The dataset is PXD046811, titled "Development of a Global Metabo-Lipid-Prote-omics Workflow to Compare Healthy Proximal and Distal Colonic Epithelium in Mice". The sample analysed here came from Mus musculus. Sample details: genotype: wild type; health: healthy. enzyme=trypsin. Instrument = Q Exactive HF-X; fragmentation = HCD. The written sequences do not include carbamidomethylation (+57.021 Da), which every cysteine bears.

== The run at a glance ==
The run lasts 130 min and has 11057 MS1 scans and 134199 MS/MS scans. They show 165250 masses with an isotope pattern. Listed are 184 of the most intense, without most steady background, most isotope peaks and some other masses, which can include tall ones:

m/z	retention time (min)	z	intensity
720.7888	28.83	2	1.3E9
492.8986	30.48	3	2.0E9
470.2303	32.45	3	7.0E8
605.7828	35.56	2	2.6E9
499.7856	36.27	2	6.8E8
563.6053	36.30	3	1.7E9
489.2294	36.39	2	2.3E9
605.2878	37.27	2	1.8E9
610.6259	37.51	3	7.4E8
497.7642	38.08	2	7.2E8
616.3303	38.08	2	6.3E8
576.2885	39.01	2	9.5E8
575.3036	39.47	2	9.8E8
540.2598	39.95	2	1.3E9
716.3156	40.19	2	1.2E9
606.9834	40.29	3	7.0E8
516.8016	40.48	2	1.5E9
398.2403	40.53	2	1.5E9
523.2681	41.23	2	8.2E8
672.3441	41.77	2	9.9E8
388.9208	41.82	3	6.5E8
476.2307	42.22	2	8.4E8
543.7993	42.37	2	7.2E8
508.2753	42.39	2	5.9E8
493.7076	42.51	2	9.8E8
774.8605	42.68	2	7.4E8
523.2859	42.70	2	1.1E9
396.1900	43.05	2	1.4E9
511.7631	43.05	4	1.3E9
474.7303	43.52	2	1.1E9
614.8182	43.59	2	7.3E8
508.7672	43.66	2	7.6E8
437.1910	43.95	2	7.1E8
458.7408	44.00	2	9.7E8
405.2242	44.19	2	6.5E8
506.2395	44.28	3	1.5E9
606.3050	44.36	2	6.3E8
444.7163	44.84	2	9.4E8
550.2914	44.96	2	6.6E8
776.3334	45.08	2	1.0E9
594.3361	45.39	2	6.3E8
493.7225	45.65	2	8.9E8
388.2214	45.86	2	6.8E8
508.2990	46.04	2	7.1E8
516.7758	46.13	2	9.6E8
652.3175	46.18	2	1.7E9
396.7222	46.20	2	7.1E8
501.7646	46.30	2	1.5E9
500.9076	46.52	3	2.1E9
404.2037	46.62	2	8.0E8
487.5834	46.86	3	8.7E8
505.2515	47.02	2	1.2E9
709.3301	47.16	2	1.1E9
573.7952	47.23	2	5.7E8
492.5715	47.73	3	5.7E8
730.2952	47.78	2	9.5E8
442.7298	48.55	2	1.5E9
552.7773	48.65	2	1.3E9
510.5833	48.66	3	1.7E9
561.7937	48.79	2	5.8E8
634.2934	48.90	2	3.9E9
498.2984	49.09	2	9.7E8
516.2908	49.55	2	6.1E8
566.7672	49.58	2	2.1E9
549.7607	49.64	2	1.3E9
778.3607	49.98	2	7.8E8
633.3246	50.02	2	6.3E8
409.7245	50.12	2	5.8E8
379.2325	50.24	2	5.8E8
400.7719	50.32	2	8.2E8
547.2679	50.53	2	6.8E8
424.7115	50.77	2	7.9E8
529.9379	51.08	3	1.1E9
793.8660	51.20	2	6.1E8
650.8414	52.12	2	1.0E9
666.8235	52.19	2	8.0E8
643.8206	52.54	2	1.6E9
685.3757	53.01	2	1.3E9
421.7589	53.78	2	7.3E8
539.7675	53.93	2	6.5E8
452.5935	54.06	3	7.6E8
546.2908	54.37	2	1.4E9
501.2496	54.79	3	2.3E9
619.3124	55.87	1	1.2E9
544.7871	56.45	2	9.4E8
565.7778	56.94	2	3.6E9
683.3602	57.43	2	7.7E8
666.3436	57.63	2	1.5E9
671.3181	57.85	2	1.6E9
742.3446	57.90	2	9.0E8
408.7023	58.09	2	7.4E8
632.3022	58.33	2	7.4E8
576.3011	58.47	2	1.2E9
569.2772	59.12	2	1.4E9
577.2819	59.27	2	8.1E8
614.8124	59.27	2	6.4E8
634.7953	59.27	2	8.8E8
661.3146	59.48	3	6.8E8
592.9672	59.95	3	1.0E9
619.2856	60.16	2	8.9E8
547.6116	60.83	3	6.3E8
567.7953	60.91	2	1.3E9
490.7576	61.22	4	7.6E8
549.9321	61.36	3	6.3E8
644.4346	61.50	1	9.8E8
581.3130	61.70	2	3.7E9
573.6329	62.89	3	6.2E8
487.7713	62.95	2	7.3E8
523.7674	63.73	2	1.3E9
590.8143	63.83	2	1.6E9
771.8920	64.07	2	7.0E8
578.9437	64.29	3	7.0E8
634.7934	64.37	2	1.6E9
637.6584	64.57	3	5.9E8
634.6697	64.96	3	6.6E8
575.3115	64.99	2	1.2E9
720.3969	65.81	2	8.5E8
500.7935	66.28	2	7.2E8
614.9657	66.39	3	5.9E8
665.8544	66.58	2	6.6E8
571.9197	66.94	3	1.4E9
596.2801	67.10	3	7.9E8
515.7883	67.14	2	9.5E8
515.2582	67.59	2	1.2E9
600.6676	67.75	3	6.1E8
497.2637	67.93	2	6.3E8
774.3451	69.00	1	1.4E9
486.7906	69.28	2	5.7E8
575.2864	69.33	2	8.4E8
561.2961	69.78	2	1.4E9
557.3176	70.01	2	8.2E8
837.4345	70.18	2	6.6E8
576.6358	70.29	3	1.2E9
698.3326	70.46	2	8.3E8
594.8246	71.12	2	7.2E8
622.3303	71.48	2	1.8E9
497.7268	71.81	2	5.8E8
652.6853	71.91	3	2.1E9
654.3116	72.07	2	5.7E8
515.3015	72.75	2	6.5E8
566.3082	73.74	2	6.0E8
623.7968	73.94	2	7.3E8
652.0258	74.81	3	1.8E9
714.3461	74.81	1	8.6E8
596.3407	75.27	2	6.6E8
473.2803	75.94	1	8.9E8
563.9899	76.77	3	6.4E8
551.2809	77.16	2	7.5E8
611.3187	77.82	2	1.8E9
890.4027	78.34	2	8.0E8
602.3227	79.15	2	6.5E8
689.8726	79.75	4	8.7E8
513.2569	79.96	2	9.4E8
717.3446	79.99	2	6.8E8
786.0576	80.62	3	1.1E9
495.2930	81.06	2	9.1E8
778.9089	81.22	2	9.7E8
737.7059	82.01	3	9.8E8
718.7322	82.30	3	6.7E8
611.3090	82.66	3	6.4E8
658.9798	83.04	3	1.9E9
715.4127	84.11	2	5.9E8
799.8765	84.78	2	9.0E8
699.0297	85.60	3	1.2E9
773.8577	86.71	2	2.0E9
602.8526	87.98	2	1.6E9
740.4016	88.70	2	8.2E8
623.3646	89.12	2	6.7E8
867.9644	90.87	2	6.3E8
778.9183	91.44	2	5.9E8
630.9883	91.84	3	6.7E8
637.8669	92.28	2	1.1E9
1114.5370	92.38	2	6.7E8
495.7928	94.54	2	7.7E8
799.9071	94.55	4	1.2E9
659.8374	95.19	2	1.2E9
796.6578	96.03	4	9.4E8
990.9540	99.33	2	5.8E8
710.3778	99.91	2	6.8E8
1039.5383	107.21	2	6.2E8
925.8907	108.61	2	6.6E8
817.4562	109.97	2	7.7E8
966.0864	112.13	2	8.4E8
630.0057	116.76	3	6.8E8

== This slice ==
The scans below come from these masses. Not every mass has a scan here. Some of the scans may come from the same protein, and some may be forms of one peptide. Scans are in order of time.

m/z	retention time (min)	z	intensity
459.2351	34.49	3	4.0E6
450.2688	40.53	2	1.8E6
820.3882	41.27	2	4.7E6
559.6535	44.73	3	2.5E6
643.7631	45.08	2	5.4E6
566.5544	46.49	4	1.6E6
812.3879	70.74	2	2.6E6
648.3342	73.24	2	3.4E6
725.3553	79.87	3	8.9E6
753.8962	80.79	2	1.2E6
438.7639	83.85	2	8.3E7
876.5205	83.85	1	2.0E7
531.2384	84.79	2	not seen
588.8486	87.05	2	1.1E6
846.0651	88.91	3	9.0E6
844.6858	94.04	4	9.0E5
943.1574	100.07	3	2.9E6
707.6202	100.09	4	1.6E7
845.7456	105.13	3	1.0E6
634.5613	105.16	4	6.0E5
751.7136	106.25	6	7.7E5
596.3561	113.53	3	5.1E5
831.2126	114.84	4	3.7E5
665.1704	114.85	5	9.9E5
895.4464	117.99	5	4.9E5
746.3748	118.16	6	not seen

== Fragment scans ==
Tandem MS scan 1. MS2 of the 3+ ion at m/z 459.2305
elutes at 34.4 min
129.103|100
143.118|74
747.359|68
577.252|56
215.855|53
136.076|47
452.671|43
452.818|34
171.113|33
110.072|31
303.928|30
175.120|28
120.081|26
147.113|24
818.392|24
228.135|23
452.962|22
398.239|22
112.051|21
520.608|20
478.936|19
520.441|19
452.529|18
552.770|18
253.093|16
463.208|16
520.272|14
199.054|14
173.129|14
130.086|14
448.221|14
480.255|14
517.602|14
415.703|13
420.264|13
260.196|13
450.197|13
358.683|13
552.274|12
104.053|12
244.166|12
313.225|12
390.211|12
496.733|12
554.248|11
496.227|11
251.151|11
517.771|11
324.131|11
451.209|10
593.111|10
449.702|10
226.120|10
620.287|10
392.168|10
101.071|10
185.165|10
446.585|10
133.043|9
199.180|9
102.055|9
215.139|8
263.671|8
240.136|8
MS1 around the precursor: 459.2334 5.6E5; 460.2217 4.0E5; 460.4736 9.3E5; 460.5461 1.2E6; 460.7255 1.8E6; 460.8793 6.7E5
What it could be:
1. LHQTIYNQACK | 90%
Source protein: Integrator complex subunit 4 (Ints4, Q8CIM8)
Assigned peaks:
mz,ion
101.071,Q immonium
110.072,H immonium
129.103,y1-H2O
130.086,y1-NH3
133.043,C(cam) immonium
136.076,Y immonium
147.113,y1
251.151,b2
480.255,b4
620.287,y5

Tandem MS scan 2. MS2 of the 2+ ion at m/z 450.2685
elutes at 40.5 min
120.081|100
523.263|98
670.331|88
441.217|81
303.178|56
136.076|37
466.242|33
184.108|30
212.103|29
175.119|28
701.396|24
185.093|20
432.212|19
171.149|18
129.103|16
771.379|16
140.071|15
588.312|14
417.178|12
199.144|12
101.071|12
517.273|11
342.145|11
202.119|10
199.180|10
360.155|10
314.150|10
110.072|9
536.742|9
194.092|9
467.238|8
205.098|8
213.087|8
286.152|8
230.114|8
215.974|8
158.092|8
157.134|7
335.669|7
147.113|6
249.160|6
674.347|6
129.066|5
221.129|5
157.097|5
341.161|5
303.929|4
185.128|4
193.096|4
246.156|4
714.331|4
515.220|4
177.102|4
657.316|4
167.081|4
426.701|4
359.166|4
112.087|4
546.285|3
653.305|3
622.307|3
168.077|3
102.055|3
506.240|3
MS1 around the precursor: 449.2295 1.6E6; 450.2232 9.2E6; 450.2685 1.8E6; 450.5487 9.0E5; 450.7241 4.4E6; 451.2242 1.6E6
What it could be:
1. VVLASASPR | 90%
Source protein: Uncharacterized protein (1810009N02Rik, Q9D927)
Assigned peaks:
mz,ion
112.087,R-NH3 immonium
158.092,y1-NH3
171.149,a2
175.119,y1
199.144,b2
517.273,y5
588.312,y6
701.396,y7

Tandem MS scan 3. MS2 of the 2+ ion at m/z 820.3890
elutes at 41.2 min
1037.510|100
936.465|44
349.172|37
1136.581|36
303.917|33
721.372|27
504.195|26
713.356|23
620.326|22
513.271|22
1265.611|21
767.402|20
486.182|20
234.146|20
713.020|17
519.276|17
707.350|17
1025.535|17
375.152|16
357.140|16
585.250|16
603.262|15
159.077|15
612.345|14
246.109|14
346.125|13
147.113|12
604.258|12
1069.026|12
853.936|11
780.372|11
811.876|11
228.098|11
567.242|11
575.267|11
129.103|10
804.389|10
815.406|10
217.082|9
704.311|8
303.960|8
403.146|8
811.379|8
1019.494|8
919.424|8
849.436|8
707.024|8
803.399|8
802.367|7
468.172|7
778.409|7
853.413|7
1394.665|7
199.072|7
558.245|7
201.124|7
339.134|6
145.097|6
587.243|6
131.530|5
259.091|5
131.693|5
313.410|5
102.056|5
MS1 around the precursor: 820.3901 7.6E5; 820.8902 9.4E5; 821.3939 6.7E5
What it could be:
1. TGSEEVTSQTTGIDSK | 99%
Source protein: Uncharacterized protein (1810009N02Rik, Q9D927)
Assigned peaks:
mz,ion
102.056,E immonium
129.103,y1-H2O
147.113,y1
159.077,b2
199.072,int(SE-H2O)
201.124,int(VT)
217.082,int(SE)
228.098,b3-H2O
234.146,y2
246.109,b3
259.091,int(EE)
346.125,int(SEE)
349.172,y3
357.140,b4-H2O
375.152,b4
403.146,int(GSEE)
486.182,b5-H2O
504.195,b5
519.276,y5
575.267,a6
585.250,b6-H2O
603.262,b6
620.326,y6
704.311,b7
721.372,y7
811.379,p-H2O^2+
811.876,p-NH3^2+
849.436,y8
936.465,y9
1019.494,y10-H2O
1037.510,y10
1136.581,y11
1265.611,y12
1394.665,y13

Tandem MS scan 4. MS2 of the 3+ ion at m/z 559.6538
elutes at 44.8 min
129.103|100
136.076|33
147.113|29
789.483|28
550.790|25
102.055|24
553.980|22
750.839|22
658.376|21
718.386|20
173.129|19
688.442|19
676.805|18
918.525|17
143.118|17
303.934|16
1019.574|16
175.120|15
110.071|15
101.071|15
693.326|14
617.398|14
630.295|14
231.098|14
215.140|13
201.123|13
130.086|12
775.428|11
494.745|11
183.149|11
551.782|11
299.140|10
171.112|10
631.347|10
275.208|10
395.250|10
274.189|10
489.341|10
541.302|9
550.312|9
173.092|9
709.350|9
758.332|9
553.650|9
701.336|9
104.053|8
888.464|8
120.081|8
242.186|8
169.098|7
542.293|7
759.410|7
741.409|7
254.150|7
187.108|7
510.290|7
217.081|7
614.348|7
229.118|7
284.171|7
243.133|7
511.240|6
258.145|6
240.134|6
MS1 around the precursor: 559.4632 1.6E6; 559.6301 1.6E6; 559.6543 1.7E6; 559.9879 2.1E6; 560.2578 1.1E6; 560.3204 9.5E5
What it could be:
1. KITESVTETAQTIKK | 99%
Source protein: Synapse-associated protein 1 (Syap1, Q9D5V6)
Assigned peaks:
mz,ion
101.071,Q immonium
102.055,E immonium
129.103,y1-H2O
130.086,y1-NH3
147.113,y1
242.186,b2
275.208,y2
489.341,y4
510.290,y9^2+
541.302,b5-H2O
553.650,p-H2O^3+
553.980,p-NH3^3+
617.398,y5
658.376,b6
688.442,y6
718.386,y13^2+
741.409,b7-H2O
789.483,y7
888.464,b8
918.525,y8
1019.574,y9

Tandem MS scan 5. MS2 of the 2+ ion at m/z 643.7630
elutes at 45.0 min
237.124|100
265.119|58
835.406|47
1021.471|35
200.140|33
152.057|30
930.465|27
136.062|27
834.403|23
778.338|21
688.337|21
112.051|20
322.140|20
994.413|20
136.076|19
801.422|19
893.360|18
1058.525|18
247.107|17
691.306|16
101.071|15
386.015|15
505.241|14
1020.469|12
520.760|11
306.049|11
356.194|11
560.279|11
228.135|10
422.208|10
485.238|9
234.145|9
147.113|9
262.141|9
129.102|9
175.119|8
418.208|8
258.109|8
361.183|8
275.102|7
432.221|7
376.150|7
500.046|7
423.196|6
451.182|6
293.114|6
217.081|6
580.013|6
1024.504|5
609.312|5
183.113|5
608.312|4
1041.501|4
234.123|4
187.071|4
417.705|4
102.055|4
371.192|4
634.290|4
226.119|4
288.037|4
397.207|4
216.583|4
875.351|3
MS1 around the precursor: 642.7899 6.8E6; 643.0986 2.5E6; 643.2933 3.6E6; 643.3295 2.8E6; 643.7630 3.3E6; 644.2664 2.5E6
What it could be:
1. EYTDSGEGWDK | 99%
Source protein: Uncharacterized protein (1810009N02Rik, Q9D927)
Assigned peaks:
mz,ion
102.055,a1
129.102,y1-H2O
136.076,Y immonium
147.113,y1
262.141,y2
265.119,a2
275.102,b2-H2O
293.114,b2
376.150,b3-H2O
505.241,y4
634.290,y5
691.306,y6
778.338,y7
875.351,y8-H2O
893.360,y8
994.413,y9

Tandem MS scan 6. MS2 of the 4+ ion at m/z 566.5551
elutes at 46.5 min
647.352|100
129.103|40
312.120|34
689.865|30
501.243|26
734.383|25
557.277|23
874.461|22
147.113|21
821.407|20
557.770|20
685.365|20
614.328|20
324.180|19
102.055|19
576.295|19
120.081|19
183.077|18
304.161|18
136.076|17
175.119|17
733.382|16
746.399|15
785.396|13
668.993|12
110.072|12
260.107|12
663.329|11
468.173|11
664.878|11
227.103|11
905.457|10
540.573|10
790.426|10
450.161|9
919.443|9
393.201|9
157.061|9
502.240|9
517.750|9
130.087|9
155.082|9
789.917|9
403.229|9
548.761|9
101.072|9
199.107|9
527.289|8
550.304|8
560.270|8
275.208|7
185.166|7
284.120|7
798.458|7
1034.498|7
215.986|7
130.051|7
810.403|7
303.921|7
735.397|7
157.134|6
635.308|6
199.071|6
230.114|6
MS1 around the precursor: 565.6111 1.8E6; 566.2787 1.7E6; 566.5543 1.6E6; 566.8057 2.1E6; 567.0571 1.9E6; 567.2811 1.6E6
What it could be:
1. DRTQIALSPNNHEVHIYKK | 90%
Source protein: Actin-related protein 2/3 complex subunit 1A (Arpc1a, Q9R0Q6)
Assigned peaks:
mz,ion
101.072,Q immonium
102.055,E immonium
110.072,H immonium
129.103,y1-H2O
130.087,y1-NH3
136.076,Y immonium
147.113,y1
275.208,y2
501.243,b4
614.328,b5
685.365,b6
689.865,y11^2+
733.382,y12^2+
789.917,y13^2+

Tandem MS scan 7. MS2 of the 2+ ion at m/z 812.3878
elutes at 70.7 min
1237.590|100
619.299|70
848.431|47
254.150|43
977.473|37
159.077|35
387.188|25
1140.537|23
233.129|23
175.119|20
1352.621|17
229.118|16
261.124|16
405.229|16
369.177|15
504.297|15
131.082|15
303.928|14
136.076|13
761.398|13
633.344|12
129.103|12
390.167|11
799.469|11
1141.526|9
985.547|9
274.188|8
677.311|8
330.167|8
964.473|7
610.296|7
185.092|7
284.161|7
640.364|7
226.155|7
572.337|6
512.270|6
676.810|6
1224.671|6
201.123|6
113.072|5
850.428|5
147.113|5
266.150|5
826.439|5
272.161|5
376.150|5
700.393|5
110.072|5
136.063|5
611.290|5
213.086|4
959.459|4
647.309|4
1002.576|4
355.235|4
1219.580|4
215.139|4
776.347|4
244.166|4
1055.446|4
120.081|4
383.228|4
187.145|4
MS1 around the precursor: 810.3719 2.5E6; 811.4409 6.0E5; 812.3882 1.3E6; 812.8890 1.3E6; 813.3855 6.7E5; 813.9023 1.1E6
What it could be:
1. GTLDPYESQEVMVR | 99%
Source protein: Platelet-activating factor acetylhydrolase 2, cytoplasmic (Pafah2, Q8VDG7)
Assigned peaks:
mz,ion
131.082,a2
136.076,Y immonium
159.077,b2
175.119,y1
185.092,int(DP-CO)
187.145,int(TL-CO)
201.123,int(LD-CO)
213.086,int(DP)
215.139,int(TL)
229.118,int(LD)
233.129,int(PY-CO)
244.166,a3
254.150,b3-H2O
261.124,int(PY)
272.161,b3
274.188,y2
330.167,int(TLD)
369.177,b4-H2O
376.150,int(DPY)
387.188,b4
390.167,int(PYE)
405.229,y3
504.297,y4
610.296,y10-H2O^2+
619.299,y10^2+
633.344,y5
647.309,b6
676.810,y11^2+
677.311,y11^2+ iso1
761.398,y6
776.347,b7
848.431,y7
959.459,y8-H2O
977.473,y8
1140.537,y9
1219.580,y10-H2O
1237.590,y10
1352.621,y11

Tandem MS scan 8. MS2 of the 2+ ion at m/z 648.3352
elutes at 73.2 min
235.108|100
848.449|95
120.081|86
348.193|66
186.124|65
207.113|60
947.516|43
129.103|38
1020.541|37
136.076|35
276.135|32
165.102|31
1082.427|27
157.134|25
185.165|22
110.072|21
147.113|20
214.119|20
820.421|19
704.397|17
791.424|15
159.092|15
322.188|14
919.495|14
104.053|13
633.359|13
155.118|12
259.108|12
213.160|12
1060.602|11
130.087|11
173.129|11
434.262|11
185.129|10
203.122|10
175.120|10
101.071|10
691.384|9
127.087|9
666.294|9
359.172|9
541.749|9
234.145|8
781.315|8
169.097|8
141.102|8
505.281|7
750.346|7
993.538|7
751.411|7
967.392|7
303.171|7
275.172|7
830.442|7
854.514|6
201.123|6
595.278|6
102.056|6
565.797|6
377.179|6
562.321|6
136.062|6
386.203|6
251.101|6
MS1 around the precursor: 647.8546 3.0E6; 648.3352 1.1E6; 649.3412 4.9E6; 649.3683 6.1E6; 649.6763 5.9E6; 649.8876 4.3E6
What it could be:
1. FQTVESVNLMK | 99%
Source protein: Platelet-activating factor acetylhydrolase 2, cytoplasmic (Pafah2, Q8VDG7)
Assigned peaks:
mz,ion
101.071,Q immonium
102.056,E immonium
104.053,M immonium
120.081,F immonium
129.103,y1-H2O
130.087,y1-NH3
147.113,y1
259.108,b2-NH3
276.135,b2
359.172,b3-H2O
377.179,b3
505.281,y4
565.797,y10-H2O^2+
691.384,y6
820.421,y7
919.495,y8
1020.541,y9
Probably mixed in: SFLVGSAAQSLSK (2+), giving y2 234.145, b2 235.108, b3 348.193, y4 434.262, y5 562.321, y6 633.359, y7 704.397, y8 791.424, y9 848.449, y10 947.516, y11 1060.602

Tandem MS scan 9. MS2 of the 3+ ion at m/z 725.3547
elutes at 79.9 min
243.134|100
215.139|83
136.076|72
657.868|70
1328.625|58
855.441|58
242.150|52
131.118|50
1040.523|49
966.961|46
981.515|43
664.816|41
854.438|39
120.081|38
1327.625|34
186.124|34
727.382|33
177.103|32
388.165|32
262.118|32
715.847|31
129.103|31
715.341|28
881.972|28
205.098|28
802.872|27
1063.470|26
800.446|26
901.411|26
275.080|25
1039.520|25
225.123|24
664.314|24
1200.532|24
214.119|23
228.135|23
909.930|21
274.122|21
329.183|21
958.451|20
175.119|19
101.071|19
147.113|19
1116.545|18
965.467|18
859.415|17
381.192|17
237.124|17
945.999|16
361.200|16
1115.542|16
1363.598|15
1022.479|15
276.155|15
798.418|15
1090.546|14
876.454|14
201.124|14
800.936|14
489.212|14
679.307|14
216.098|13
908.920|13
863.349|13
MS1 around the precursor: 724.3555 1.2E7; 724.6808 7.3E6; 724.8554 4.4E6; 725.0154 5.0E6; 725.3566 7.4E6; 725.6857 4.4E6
What it could be:
1. LQNTLIQYHSIEEDEWR | 99%
Source protein: a variant or close relative of StAR-related lipid transfer protein 4 (Stard4, Q99JV5)
Assigned peaks:
mz,ion
101.071,Q immonium
136.076,Y immonium
175.119,y1
225.123,b2-NH3
242.150,b2
329.183,int(NTL)
361.200,y2
388.165,int(YHS)
802.872,y12^2+
859.415,y13^2+
863.349,y6
909.930,y14^2+
958.451,y15-NH3^2+
966.961,y15^2+
1022.479,y16-NH3^2+
1063.470,y8
1200.532,y9
1363.598,y10

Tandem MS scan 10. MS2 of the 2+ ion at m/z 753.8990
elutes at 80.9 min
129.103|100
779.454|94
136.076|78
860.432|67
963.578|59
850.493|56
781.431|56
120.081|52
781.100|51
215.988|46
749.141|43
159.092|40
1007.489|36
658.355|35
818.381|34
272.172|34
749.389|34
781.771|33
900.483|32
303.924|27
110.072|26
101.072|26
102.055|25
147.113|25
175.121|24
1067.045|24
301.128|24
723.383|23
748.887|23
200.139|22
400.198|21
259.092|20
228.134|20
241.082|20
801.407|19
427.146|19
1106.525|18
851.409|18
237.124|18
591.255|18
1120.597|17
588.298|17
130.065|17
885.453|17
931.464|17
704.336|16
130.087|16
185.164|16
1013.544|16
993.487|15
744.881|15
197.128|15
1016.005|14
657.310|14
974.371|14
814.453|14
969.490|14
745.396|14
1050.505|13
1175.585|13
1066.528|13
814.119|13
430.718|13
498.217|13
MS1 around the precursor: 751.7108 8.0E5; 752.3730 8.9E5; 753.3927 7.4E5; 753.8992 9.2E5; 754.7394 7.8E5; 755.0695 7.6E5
What it could be:
1. EEEGVLAPLLSHGR | 90%
Source protein: AP-1 complex subunit mu-2 (Ap1m2, Q9WVP1)
Assigned peaks:
mz,ion
102.055,a1
110.072,H immonium
175.121,y1
241.082,b2-H2O
259.092,b2
427.146,b4-H2O
657.310,b6
745.396,p-NH3^2+
779.454,y7
850.493,y8
963.578,y9
1120.597,b11-H2O

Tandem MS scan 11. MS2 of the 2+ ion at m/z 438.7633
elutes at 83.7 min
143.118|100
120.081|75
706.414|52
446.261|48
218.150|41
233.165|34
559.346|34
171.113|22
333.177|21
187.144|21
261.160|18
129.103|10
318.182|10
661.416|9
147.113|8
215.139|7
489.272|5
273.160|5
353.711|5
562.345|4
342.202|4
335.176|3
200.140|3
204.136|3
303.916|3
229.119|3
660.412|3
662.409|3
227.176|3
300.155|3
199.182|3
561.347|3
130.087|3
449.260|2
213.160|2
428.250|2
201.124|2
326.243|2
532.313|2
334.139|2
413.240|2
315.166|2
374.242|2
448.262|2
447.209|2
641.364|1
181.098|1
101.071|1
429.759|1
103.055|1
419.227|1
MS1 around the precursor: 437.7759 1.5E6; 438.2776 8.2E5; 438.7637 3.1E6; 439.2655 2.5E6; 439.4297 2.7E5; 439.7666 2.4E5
What it could be:
1. GLFIIDAK | 95%
Source protein: Peroxiredoxin-2 (Prdx2, Q61171)
Assigned peaks:
mz,ion
120.081,F immonium
129.103,y1-H2O
130.087,y1-NH3
143.118,a2
147.113,y1
171.113,b2
199.182,int(II-CO)
200.140,y2-H2O
201.124,y2-NH3
218.150,y2
227.176,int(II)
229.119,int(ID)
233.165,int(LF-CO)
261.160,int(LF)
300.155,int(IDA)
315.166,y3-H2O
318.182,b3
333.177,y3
342.202,int(IID)
353.711,y6^2+
374.242,int(LFI)
413.240,int(IIDA)
428.250,y4-H2O
429.759,p-H2O^2+
446.261,y4
489.272,int(FIID)
559.346,y5
641.364,b6-H2O
706.414,y6
Probably mixed in: TLVLLMGK (2+), giving y2 204.136, b2 215.139, y3 335.176, y4 448.262, y5 561.347, y6 660.412

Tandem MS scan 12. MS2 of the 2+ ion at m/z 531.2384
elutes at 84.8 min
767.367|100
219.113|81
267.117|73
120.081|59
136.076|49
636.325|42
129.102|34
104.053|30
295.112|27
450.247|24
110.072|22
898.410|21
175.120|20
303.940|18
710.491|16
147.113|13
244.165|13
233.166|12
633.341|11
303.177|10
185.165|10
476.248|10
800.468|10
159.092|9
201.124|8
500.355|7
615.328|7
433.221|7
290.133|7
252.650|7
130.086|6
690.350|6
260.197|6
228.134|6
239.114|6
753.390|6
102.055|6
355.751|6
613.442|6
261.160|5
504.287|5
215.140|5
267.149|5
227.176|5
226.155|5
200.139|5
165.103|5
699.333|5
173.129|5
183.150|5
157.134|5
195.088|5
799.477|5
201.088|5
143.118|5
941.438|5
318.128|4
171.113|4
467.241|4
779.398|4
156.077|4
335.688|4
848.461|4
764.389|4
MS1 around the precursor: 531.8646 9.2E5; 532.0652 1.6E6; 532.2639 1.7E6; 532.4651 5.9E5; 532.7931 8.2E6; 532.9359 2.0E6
What it could be:
1. YMMWFQR | 99%
Source protein: CCR4-NOT transcription complex subunit 3 (Cnot3, Q8K0V4)
Assigned peaks:
mz,ion
104.053,M immonium
120.081,F immonium
136.076,Y immonium
159.092,W immonium
175.120,y1
267.117,a2
290.133,int(MW-CO)
295.112,b2
303.177,y2
318.128,int(MW)
433.221,y3-NH3
450.247,y3
636.325,y4
767.367,y5
898.410,y6

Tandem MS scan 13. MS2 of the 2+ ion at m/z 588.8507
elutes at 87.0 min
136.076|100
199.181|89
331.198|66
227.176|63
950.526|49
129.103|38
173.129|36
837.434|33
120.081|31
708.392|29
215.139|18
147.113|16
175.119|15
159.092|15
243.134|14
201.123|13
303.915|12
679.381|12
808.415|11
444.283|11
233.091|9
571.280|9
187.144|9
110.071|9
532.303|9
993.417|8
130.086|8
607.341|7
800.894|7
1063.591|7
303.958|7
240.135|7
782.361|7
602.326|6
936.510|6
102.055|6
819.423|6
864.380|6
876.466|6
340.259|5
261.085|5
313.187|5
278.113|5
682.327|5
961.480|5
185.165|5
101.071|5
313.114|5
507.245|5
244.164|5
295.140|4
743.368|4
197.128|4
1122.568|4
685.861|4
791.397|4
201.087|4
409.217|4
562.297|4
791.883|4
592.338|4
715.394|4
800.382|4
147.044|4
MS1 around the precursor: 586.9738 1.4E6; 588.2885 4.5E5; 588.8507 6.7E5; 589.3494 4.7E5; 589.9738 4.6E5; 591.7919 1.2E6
What it could be:
1. LLLETYLPSK | 99%
Source protein: Nucleolar protein 56 (Nop56, Q9D6Z1)
Assigned peaks:
mz,ion
102.055,E immonium
129.103,y1-H2O
130.086,y1-NH3
136.076,Y immonium
147.113,y1
199.181,a2
215.139,int(LE-CO)
227.176,b2
243.134,int(LE)
313.187,y3-H2O
331.198,y3
340.259,b3
444.283,y4
507.245,int(LETY)
532.303,y9^2+
607.341,y5
708.392,y6
715.394,b6-H2O
819.423,y7-H2O
837.434,y7
950.526,y8
1063.591,y9

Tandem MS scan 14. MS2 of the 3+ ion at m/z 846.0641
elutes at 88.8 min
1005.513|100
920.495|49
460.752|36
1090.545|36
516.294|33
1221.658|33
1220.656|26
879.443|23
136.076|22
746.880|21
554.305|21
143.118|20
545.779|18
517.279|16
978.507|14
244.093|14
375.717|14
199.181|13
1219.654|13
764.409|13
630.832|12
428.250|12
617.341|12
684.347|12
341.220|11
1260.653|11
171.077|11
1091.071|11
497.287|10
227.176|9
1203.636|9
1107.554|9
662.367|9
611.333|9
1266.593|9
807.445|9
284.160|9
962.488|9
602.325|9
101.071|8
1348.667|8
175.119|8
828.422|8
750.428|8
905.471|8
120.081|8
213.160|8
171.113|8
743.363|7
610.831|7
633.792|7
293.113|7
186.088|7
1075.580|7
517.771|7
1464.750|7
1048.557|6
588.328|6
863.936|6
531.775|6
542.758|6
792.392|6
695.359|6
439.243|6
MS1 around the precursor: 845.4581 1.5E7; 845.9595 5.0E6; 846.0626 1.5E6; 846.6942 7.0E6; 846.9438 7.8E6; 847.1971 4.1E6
What it could be:
1. ITYHPDGPEGQAYEVDFTPPFR | 90%
Source protein: Lysine--tRNA ligase (Kars1, Q99MN1)
Assigned peaks:
mz,ion
101.071,Q immonium
120.081,F immonium
136.076,Y immonium
175.119,y1
516.294,y4
617.341,y5
633.792,b12^2+
764.409,y6
879.443,y7
978.507,y8
1107.554,y9

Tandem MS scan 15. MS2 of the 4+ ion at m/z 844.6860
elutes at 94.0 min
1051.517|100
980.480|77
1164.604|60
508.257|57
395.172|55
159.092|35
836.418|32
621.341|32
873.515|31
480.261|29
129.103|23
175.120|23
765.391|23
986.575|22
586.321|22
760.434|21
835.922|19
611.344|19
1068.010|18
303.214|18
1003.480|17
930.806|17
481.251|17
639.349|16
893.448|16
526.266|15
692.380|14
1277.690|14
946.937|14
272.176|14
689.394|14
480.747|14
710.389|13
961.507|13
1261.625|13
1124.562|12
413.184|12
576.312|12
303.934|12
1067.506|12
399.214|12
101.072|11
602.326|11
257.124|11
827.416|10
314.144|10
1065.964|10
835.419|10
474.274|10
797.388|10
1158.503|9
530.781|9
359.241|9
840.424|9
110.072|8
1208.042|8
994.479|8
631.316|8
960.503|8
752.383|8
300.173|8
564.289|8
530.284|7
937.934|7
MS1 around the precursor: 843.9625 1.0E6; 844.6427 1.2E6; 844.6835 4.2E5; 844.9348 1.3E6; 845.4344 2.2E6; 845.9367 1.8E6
What it could be:
1. KSEAAVPPWVESHDEETIQQQILALSADKR | 90%
Source protein: Synapse-associated protein 1 (Syap1, Q9D5V6)
Assigned peaks:
mz,ion
101.072,Q immonium
110.072,H immonium
159.092,W immonium
175.120,y1
303.214,y2
480.261,int(VPPW)
576.312,y5
586.321,b6
689.394,y6
760.434,y7
797.388,b21^3+
840.424,p-NH3^4+
873.515,y8
930.806,y24^3+
937.934,b17-H2O^2+
946.937,b17^2+
994.479,b18-H2O^2+
1003.480,b18^2+
1067.506,b19^2+
1068.010,b19^2+ iso1
Probably mixed in: EPWLLASQYQDAIR (2+), giving y3 359.241, b3 413.184, b4 526.266, y5 602.326, b5 639.349, b6 710.389, y6 765.391, y7 893.448, y8 980.480, y9 1051.517, y10 1164.604, y11 1277.690

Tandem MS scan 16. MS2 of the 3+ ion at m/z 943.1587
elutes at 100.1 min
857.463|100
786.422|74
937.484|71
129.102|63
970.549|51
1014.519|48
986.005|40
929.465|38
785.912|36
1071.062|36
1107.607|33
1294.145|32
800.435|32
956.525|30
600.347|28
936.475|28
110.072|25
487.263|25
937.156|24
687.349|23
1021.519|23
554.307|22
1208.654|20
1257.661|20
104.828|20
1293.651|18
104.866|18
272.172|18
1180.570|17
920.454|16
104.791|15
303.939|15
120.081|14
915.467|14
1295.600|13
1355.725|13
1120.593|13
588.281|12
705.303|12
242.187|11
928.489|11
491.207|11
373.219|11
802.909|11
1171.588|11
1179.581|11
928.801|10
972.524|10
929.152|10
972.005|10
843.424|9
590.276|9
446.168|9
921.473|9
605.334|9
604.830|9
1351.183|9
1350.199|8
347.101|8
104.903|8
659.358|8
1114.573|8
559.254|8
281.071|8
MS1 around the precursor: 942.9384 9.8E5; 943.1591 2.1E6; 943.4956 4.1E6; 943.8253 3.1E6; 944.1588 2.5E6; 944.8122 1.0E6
What it could be:
1. KLGCEVLGVSVDSQFTHLAWINTPR | 99%
Source protein: Peroxiredoxin-2 (Prdx2, Q61171)
Assigned peaks:
mz,ion
110.072,H immonium
120.081,F immonium
242.187,b2
272.172,y2
347.101,int(GCE)
373.219,y3
446.168,int(GCEV)
487.263,y4
554.307,y9^2+
588.281,b5
600.347,y5
604.830,y10^2+
605.334,y10^2+ iso1
659.358,a6
687.349,b6
785.912,y13^2+
786.422,y6
800.435,b7
843.424,y14^2+
857.463,b8
920.454,b17-H2O^2+
929.465,b17^2+
936.475,y16^2+
937.156,p-H2O^3+
937.484,p-NH3^3+
956.525,b9
970.549,y8
986.005,b18^2+
1014.519,y18^2+
1021.519,b19^2+
1071.062,y19^2+
1107.607,y9
1114.573,b20^2+
1120.593,y20^2+
1208.654,y10
1257.661,b12
1293.651,y23^2+
1294.145,y23^2+ iso1
1355.725,y11

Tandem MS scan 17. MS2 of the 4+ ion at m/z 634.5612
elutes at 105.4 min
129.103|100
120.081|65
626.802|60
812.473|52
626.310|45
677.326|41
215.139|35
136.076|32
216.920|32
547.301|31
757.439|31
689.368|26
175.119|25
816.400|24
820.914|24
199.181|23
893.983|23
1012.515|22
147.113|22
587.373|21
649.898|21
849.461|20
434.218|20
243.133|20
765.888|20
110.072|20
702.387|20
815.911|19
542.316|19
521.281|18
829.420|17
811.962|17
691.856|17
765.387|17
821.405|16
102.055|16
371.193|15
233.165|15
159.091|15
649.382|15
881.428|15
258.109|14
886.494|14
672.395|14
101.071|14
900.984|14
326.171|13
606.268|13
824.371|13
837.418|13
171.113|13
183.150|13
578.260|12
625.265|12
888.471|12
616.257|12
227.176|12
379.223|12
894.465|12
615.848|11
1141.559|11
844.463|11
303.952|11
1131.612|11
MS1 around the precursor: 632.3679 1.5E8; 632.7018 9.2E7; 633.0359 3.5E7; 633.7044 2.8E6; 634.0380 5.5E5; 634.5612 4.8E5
What it could be:
1. NYKGDVPMTEIDHFMPLLMQR | 99%
Source protein: AP-1 complex subunit mu-2 (Ap1m2, Q9WVP1)
Assigned peaks:
mz,ion
101.071,Q immonium
102.055,E immonium
110.072,H immonium
120.081,F immonium
136.076,Y immonium
175.119,y1
379.223,y6^2+
434.218,y3
547.301,y4
578.260,b5
677.326,b6
691.856,y11-H2O^2+
757.439,y6
765.387,y12^2+
765.888,y12^2+ iso1
815.911,y13^2+
824.371,b14^2+
881.428,y14^2+

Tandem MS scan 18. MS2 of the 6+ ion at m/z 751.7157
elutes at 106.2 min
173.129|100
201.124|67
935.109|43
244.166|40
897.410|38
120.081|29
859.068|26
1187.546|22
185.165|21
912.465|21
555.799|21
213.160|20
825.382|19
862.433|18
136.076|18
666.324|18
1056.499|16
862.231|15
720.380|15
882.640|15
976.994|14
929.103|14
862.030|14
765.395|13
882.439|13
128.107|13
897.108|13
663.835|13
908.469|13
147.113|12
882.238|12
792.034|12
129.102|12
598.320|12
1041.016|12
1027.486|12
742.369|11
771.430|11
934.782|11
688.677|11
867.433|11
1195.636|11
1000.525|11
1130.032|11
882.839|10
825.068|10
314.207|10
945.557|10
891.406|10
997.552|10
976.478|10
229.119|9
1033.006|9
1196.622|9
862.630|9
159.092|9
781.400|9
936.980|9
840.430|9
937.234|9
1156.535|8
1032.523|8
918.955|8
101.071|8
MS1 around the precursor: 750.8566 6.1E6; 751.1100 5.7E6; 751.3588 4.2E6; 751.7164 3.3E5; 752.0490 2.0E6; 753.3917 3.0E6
What it could be:
1. VTGEDPYPHKFHVDISLTQFIQEYSHLQPGDHLTDVTLK | 60%
Source protein: Lysine--tRNA ligase (Kars1, Q99MN1), if the peptide is right
Assigned peaks:
mz,ion
101.071,Q immonium
120.081,F immonium
129.102,y1-H2O
136.076,Y immonium
147.113,y1
173.129,a2
201.124,b2
314.207,int(ISL)
598.320,y11^2+
912.465,y16^2+
976.994,y17^2+
1041.016,y18^2+
1195.636,y11
Probably mixed in: LSFEDFVTMTASR (2+), giving y6 666.324, y7 765.395, y9 1027.486, y10 1156.535

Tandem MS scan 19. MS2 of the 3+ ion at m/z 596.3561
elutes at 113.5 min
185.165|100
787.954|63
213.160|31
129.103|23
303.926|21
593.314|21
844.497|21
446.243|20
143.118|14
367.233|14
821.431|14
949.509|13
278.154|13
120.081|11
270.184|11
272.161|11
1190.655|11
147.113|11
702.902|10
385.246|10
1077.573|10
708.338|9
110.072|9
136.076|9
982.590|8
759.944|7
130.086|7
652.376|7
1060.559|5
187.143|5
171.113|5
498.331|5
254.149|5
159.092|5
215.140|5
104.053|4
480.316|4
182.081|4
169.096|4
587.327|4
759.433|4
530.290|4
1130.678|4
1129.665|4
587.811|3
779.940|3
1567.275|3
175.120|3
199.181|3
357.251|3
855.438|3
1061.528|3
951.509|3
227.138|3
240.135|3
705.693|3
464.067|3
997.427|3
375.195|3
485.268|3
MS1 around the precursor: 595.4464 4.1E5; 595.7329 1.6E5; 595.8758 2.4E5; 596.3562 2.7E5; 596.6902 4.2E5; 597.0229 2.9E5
What it could be:
1. VLGLTLLQKLDFPAMK | 99%
Source protein: Lactoylglutathione lyase (Glo1, Q9CPU0)
Assigned peaks:
mz,ion
104.053,M immonium
120.081,F immonium
129.103,y1-H2O
130.086,y1-NH3
143.118,int(LG-CO)
147.113,y1
169.096,int(PA)
171.113,int(LG)
185.165,a2
187.143,int(LT-CO)
213.160,b2
215.140,int(LT)
254.149,int(GLT-H2O)
270.184,b3
272.161,int(GLT)
278.154,y2
385.246,int(LGLT)
446.243,y4
530.290,y9-H2O^2+
587.327,y10-NH3^2+
593.314,y5
652.376,y11^2+
702.902,y12^2+
708.338,y6
759.433,y13^2+
787.954,y14^2+
821.431,y7
844.497,y15^2+
949.509,y8
1060.559,y9-NH3
1077.573,y9
1190.655,y10

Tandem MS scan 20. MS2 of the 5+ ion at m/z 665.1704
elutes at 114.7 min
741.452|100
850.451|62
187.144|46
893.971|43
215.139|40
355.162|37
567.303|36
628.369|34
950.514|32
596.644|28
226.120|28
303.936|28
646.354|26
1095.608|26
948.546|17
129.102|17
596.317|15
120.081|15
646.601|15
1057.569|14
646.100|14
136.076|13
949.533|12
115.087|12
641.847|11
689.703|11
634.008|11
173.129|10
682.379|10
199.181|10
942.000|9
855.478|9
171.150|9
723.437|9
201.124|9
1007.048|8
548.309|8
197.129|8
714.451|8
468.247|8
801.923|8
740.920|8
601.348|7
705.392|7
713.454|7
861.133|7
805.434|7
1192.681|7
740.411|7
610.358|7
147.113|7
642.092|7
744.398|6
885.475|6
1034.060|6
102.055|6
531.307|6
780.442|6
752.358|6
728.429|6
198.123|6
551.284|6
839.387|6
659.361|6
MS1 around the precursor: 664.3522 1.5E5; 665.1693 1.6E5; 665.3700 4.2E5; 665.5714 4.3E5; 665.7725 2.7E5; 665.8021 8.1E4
What it could be:
1. KGELSIIPQEITLLSPCLHMLPHLHFGLK | 99%
Source protein: Lysine--tRNA ligase (Kars1, Q99MN1)
Assigned peaks:
mz,ion
102.055,E immonium
120.081,F immonium
129.102,y1-H2O
147.113,y1
173.129,int(LS-CO)
187.144,int(IT-CO)
197.129,int(IT-H2O)
198.123,int(PQ-CO)
201.124,int(LS)
215.139,int(IT)
226.120,int(PQ)
355.162,int(PQE)
468.247,int(IPQE)
548.309,b10^2+
567.303,y14^3+
596.317,y15^3+
601.348,y5
610.358,b6-H2O
628.369,b6
634.008,y16^3+
682.379,int(PQEITL)
705.392,y18^3+
713.454,a7
723.437,b7-H2O
741.452,b7
752.358,int(PCLHML)
801.923,y13^2+
850.451,y14^2+
861.133,y22^3+
893.971,y15^2+
942.000,y16-NH3^2+
948.546,y8
949.533,b9-NH3
950.514,y16^2+
1007.048,y17^2+
1057.569,y18^2+
1095.608,b10
1192.681,y10

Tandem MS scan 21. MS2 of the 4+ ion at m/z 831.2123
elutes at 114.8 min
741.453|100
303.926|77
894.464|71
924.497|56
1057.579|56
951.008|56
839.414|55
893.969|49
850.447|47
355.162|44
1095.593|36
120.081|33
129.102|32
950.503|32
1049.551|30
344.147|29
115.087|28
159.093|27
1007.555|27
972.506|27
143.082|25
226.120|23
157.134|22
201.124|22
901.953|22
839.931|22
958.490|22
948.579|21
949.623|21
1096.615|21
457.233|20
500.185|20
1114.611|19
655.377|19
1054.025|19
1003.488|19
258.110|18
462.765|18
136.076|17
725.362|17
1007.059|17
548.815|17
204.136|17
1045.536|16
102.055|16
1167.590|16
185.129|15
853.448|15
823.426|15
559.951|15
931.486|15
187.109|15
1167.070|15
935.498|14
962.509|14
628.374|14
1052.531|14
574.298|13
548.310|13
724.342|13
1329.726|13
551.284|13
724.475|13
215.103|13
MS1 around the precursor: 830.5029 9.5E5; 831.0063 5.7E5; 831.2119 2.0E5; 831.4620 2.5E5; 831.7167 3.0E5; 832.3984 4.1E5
Same neutral mass as scan 20, at another charge and at about the same time. Recurring here: scan 20's b7, b10, b10^2+, y14^2+, y15^2+, y16^2+, y17^2+ and y18^2+.
What it could be:
1. KGELSIIPQEITLLSPCLHMLPHLHFGLK | 90%
Source protein: Lysine--tRNA ligase (Kars1, Q99MN1)
Assigned peaks:
mz,ion
102.055,E immonium
120.081,F immonium
129.102,y1-H2O
355.162,int(PQE)
548.310,b10^2+
548.815,b10^2+ iso1
628.374,b6
655.377,b12^2+
741.453,b7
850.447,y14^2+
893.969,y15^2+
894.464,y15^2+ iso1
950.503,y16^2+
951.008,y16^2+ iso1
1007.059,y17^2+
1007.555,y17^2+ iso1
1057.579,y18^2+
1095.593,b10
1329.726,y11

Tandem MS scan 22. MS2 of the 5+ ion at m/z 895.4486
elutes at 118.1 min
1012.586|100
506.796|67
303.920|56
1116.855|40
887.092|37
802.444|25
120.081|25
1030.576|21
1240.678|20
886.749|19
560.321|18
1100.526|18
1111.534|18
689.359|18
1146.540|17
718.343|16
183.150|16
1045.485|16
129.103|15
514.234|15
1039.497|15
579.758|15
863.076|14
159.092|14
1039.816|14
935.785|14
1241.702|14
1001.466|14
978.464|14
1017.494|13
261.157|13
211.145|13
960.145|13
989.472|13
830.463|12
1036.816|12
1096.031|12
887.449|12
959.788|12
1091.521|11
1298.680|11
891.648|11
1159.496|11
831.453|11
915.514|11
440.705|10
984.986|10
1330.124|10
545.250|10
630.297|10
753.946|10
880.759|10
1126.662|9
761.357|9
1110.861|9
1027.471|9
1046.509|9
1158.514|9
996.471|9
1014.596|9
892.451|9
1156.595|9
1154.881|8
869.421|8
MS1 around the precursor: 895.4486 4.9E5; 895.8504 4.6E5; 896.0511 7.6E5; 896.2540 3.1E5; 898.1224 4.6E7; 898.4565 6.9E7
What it could be:
1. ELSHHEFFMPGLVDTHIHAPQYAFAGSNVDLPLLEWLNK | 90%
Source protein: Guanine deaminase (Gda, Q9R111)
Assigned peaks:
mz,ion
120.081,F immonium
129.103,y1-H2O
159.092,W immonium
183.150,int(LP-CO)
211.145,int(LP)
261.157,y2
440.705,b7^2+
506.796,y8^2+
514.234,b8^2+
560.321,y4
579.758,b9^2+
689.359,y5
802.444,y6
863.076,b22^3+
886.749,b23^3+
915.514,y7
935.785,b24^3+
978.464,b26^3+
1012.586,y8
1027.471,b8
1045.485,b28^3+
1116.855,b30^3+
1158.514,b9
1240.678,y10
1298.680,y23^2+

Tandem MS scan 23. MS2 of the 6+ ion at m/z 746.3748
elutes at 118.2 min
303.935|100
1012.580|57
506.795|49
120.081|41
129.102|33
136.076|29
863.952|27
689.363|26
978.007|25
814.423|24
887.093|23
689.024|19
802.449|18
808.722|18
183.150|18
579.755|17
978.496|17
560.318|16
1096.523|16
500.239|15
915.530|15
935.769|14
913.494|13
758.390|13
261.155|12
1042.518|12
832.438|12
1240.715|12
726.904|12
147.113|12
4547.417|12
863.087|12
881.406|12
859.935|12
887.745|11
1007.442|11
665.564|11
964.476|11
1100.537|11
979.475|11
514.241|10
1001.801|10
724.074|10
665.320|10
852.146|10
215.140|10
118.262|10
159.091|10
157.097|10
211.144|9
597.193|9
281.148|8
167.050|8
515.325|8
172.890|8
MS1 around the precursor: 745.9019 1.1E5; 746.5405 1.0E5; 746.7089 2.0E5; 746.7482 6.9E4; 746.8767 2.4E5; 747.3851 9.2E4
Same neutral mass as scan 22, in a different charge state and at about the same time. Shared peaks include that scan's b24^3+, y2, y4, y5, y6, y7, y8 and y8^2+.
What it could be:
1. ELSHHEFFMPGLVDTHIHAPQYAFAGSNVDLPLLEWLNK | 90%
Source protein: Guanine deaminase (Gda, Q9R111)
Assigned peaks:
mz,ion
120.081,F immonium
129.102,y1-H2O
136.076,Y immonium
147.113,y1
159.091,W immonium
215.140,a2
261.155,y2
506.795,y8^2+
514.241,b8^2+
560.318,y4
579.755,b9^2+
689.363,y5
802.449,y6
808.722,b21^3+
863.087,b22^3+
915.530,y7
935.769,b24^3+
1012.580,y8

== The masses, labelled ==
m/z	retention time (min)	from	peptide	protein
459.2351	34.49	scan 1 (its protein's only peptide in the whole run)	LHQTIYNQACK	Ints4 (rests on one peptide)
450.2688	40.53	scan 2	VVLASASPR	Uncharacterized protein (Q9D927)
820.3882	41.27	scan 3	TGSEEVTSQTTGIDSK	Uncharacterized protein (Q9D927)
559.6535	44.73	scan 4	KITESVTETAQTIKK	Syap1
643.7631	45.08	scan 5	EYTDSGEGWDK	Uncharacterized protein (Q9D927)
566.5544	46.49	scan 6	DRTQIALSPNNHEVHIYKK	Arpc1a
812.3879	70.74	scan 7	GTLDPYESQEVMVR	Pafah2
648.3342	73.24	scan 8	FQTVESVNLMK	Pafah2
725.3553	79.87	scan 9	LQNTLIQYHSIEEDEWR	a variant or close relative of Stard4
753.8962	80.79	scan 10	EEEGVLAPLLSHGR	Ap1m2
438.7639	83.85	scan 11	GLFIIDAK	Prdx2
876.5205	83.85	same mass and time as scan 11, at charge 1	GLFIIDAK	Prdx2
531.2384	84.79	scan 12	YMMWFQR	Cnot3
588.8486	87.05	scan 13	LLLETYLPSK	Nop56
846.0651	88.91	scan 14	ITYHPDGPEGQAYEVDFTPPFR	Kars1
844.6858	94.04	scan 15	KSEAAVPPWVESHDEETIQQQILALSADKR	Syap1
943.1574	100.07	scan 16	KLGCEVLGVSVDSQFTHLAWINTPR	Prdx2
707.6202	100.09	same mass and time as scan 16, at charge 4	KLGCEVLGVSVDSQFTHLAWINTPR	Prdx2
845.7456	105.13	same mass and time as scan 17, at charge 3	NYKGDVPMTEIDHFMPLLMQR	Ap1m2
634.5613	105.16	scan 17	NYKGDVPMTEIDHFMPLLMQR	Ap1m2
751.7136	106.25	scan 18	VTGEDPYPHKFHVDISLTQFIQEYSHLQPGDHLTDVTLK (uncertain)	Kars1, if the peptide is right
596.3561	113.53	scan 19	VLGLTLLQKLDFPAMK	Glo1
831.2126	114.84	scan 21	KGELSIIPQEITLLSPCLHMLPHLHFGLK	Kars1
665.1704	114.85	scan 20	KGELSIIPQEITLLSPCLHMLPHLHFGLK	Kars1
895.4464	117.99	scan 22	ELSHHEFFMPGLVDTHIHAPQYAFAGSNVDLPLLEWLNK	Gda
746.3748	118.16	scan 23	ELSHHEFFMPGLVDTHIHAPQYAFAGSNVDLPLLEWLNK	Gda

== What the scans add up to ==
- Scans 2, 3 and 5: 3 peptides of Uncharacterized protein (1810009N02Rik, Q9D927). These scans cover residues 15-23, 161-171 and 215-230 of its 233 residues.
- Scans 4 and 15: 2 peptides of Synapse-associated protein 1 (Syap1, Q9D5V6). These scans cover residues 85-99 and 133-162 of its 365 residues.
- Scans 7 and 8: 2 peptides of Platelet-activating factor acetylhydrolase 2, cytoplasmic (Pafah2, Q8VDG7). These scans cover residues 283-293 and 336-349 of its 390 residues.
- Scans 10 and 17: 2 peptides of AP-1 complex subunit mu-2 (Ap1m2, Q9WVP1). These scans cover residues 20-54 of its 423 residues.
- Scans 11 and 16: 2 peptides of Peroxiredoxin-2 (Prdx2, Q61171). These scans cover residues 67-91 and 128-135 of its 198 residues.
- Scans 14, 20 and 21: 2 peptides of Lysine--tRNA ligase (Kars1, Q99MN1). These scans cover residues 191-219 and 369-390 of its 595 residues. Scan 18 may belong here too.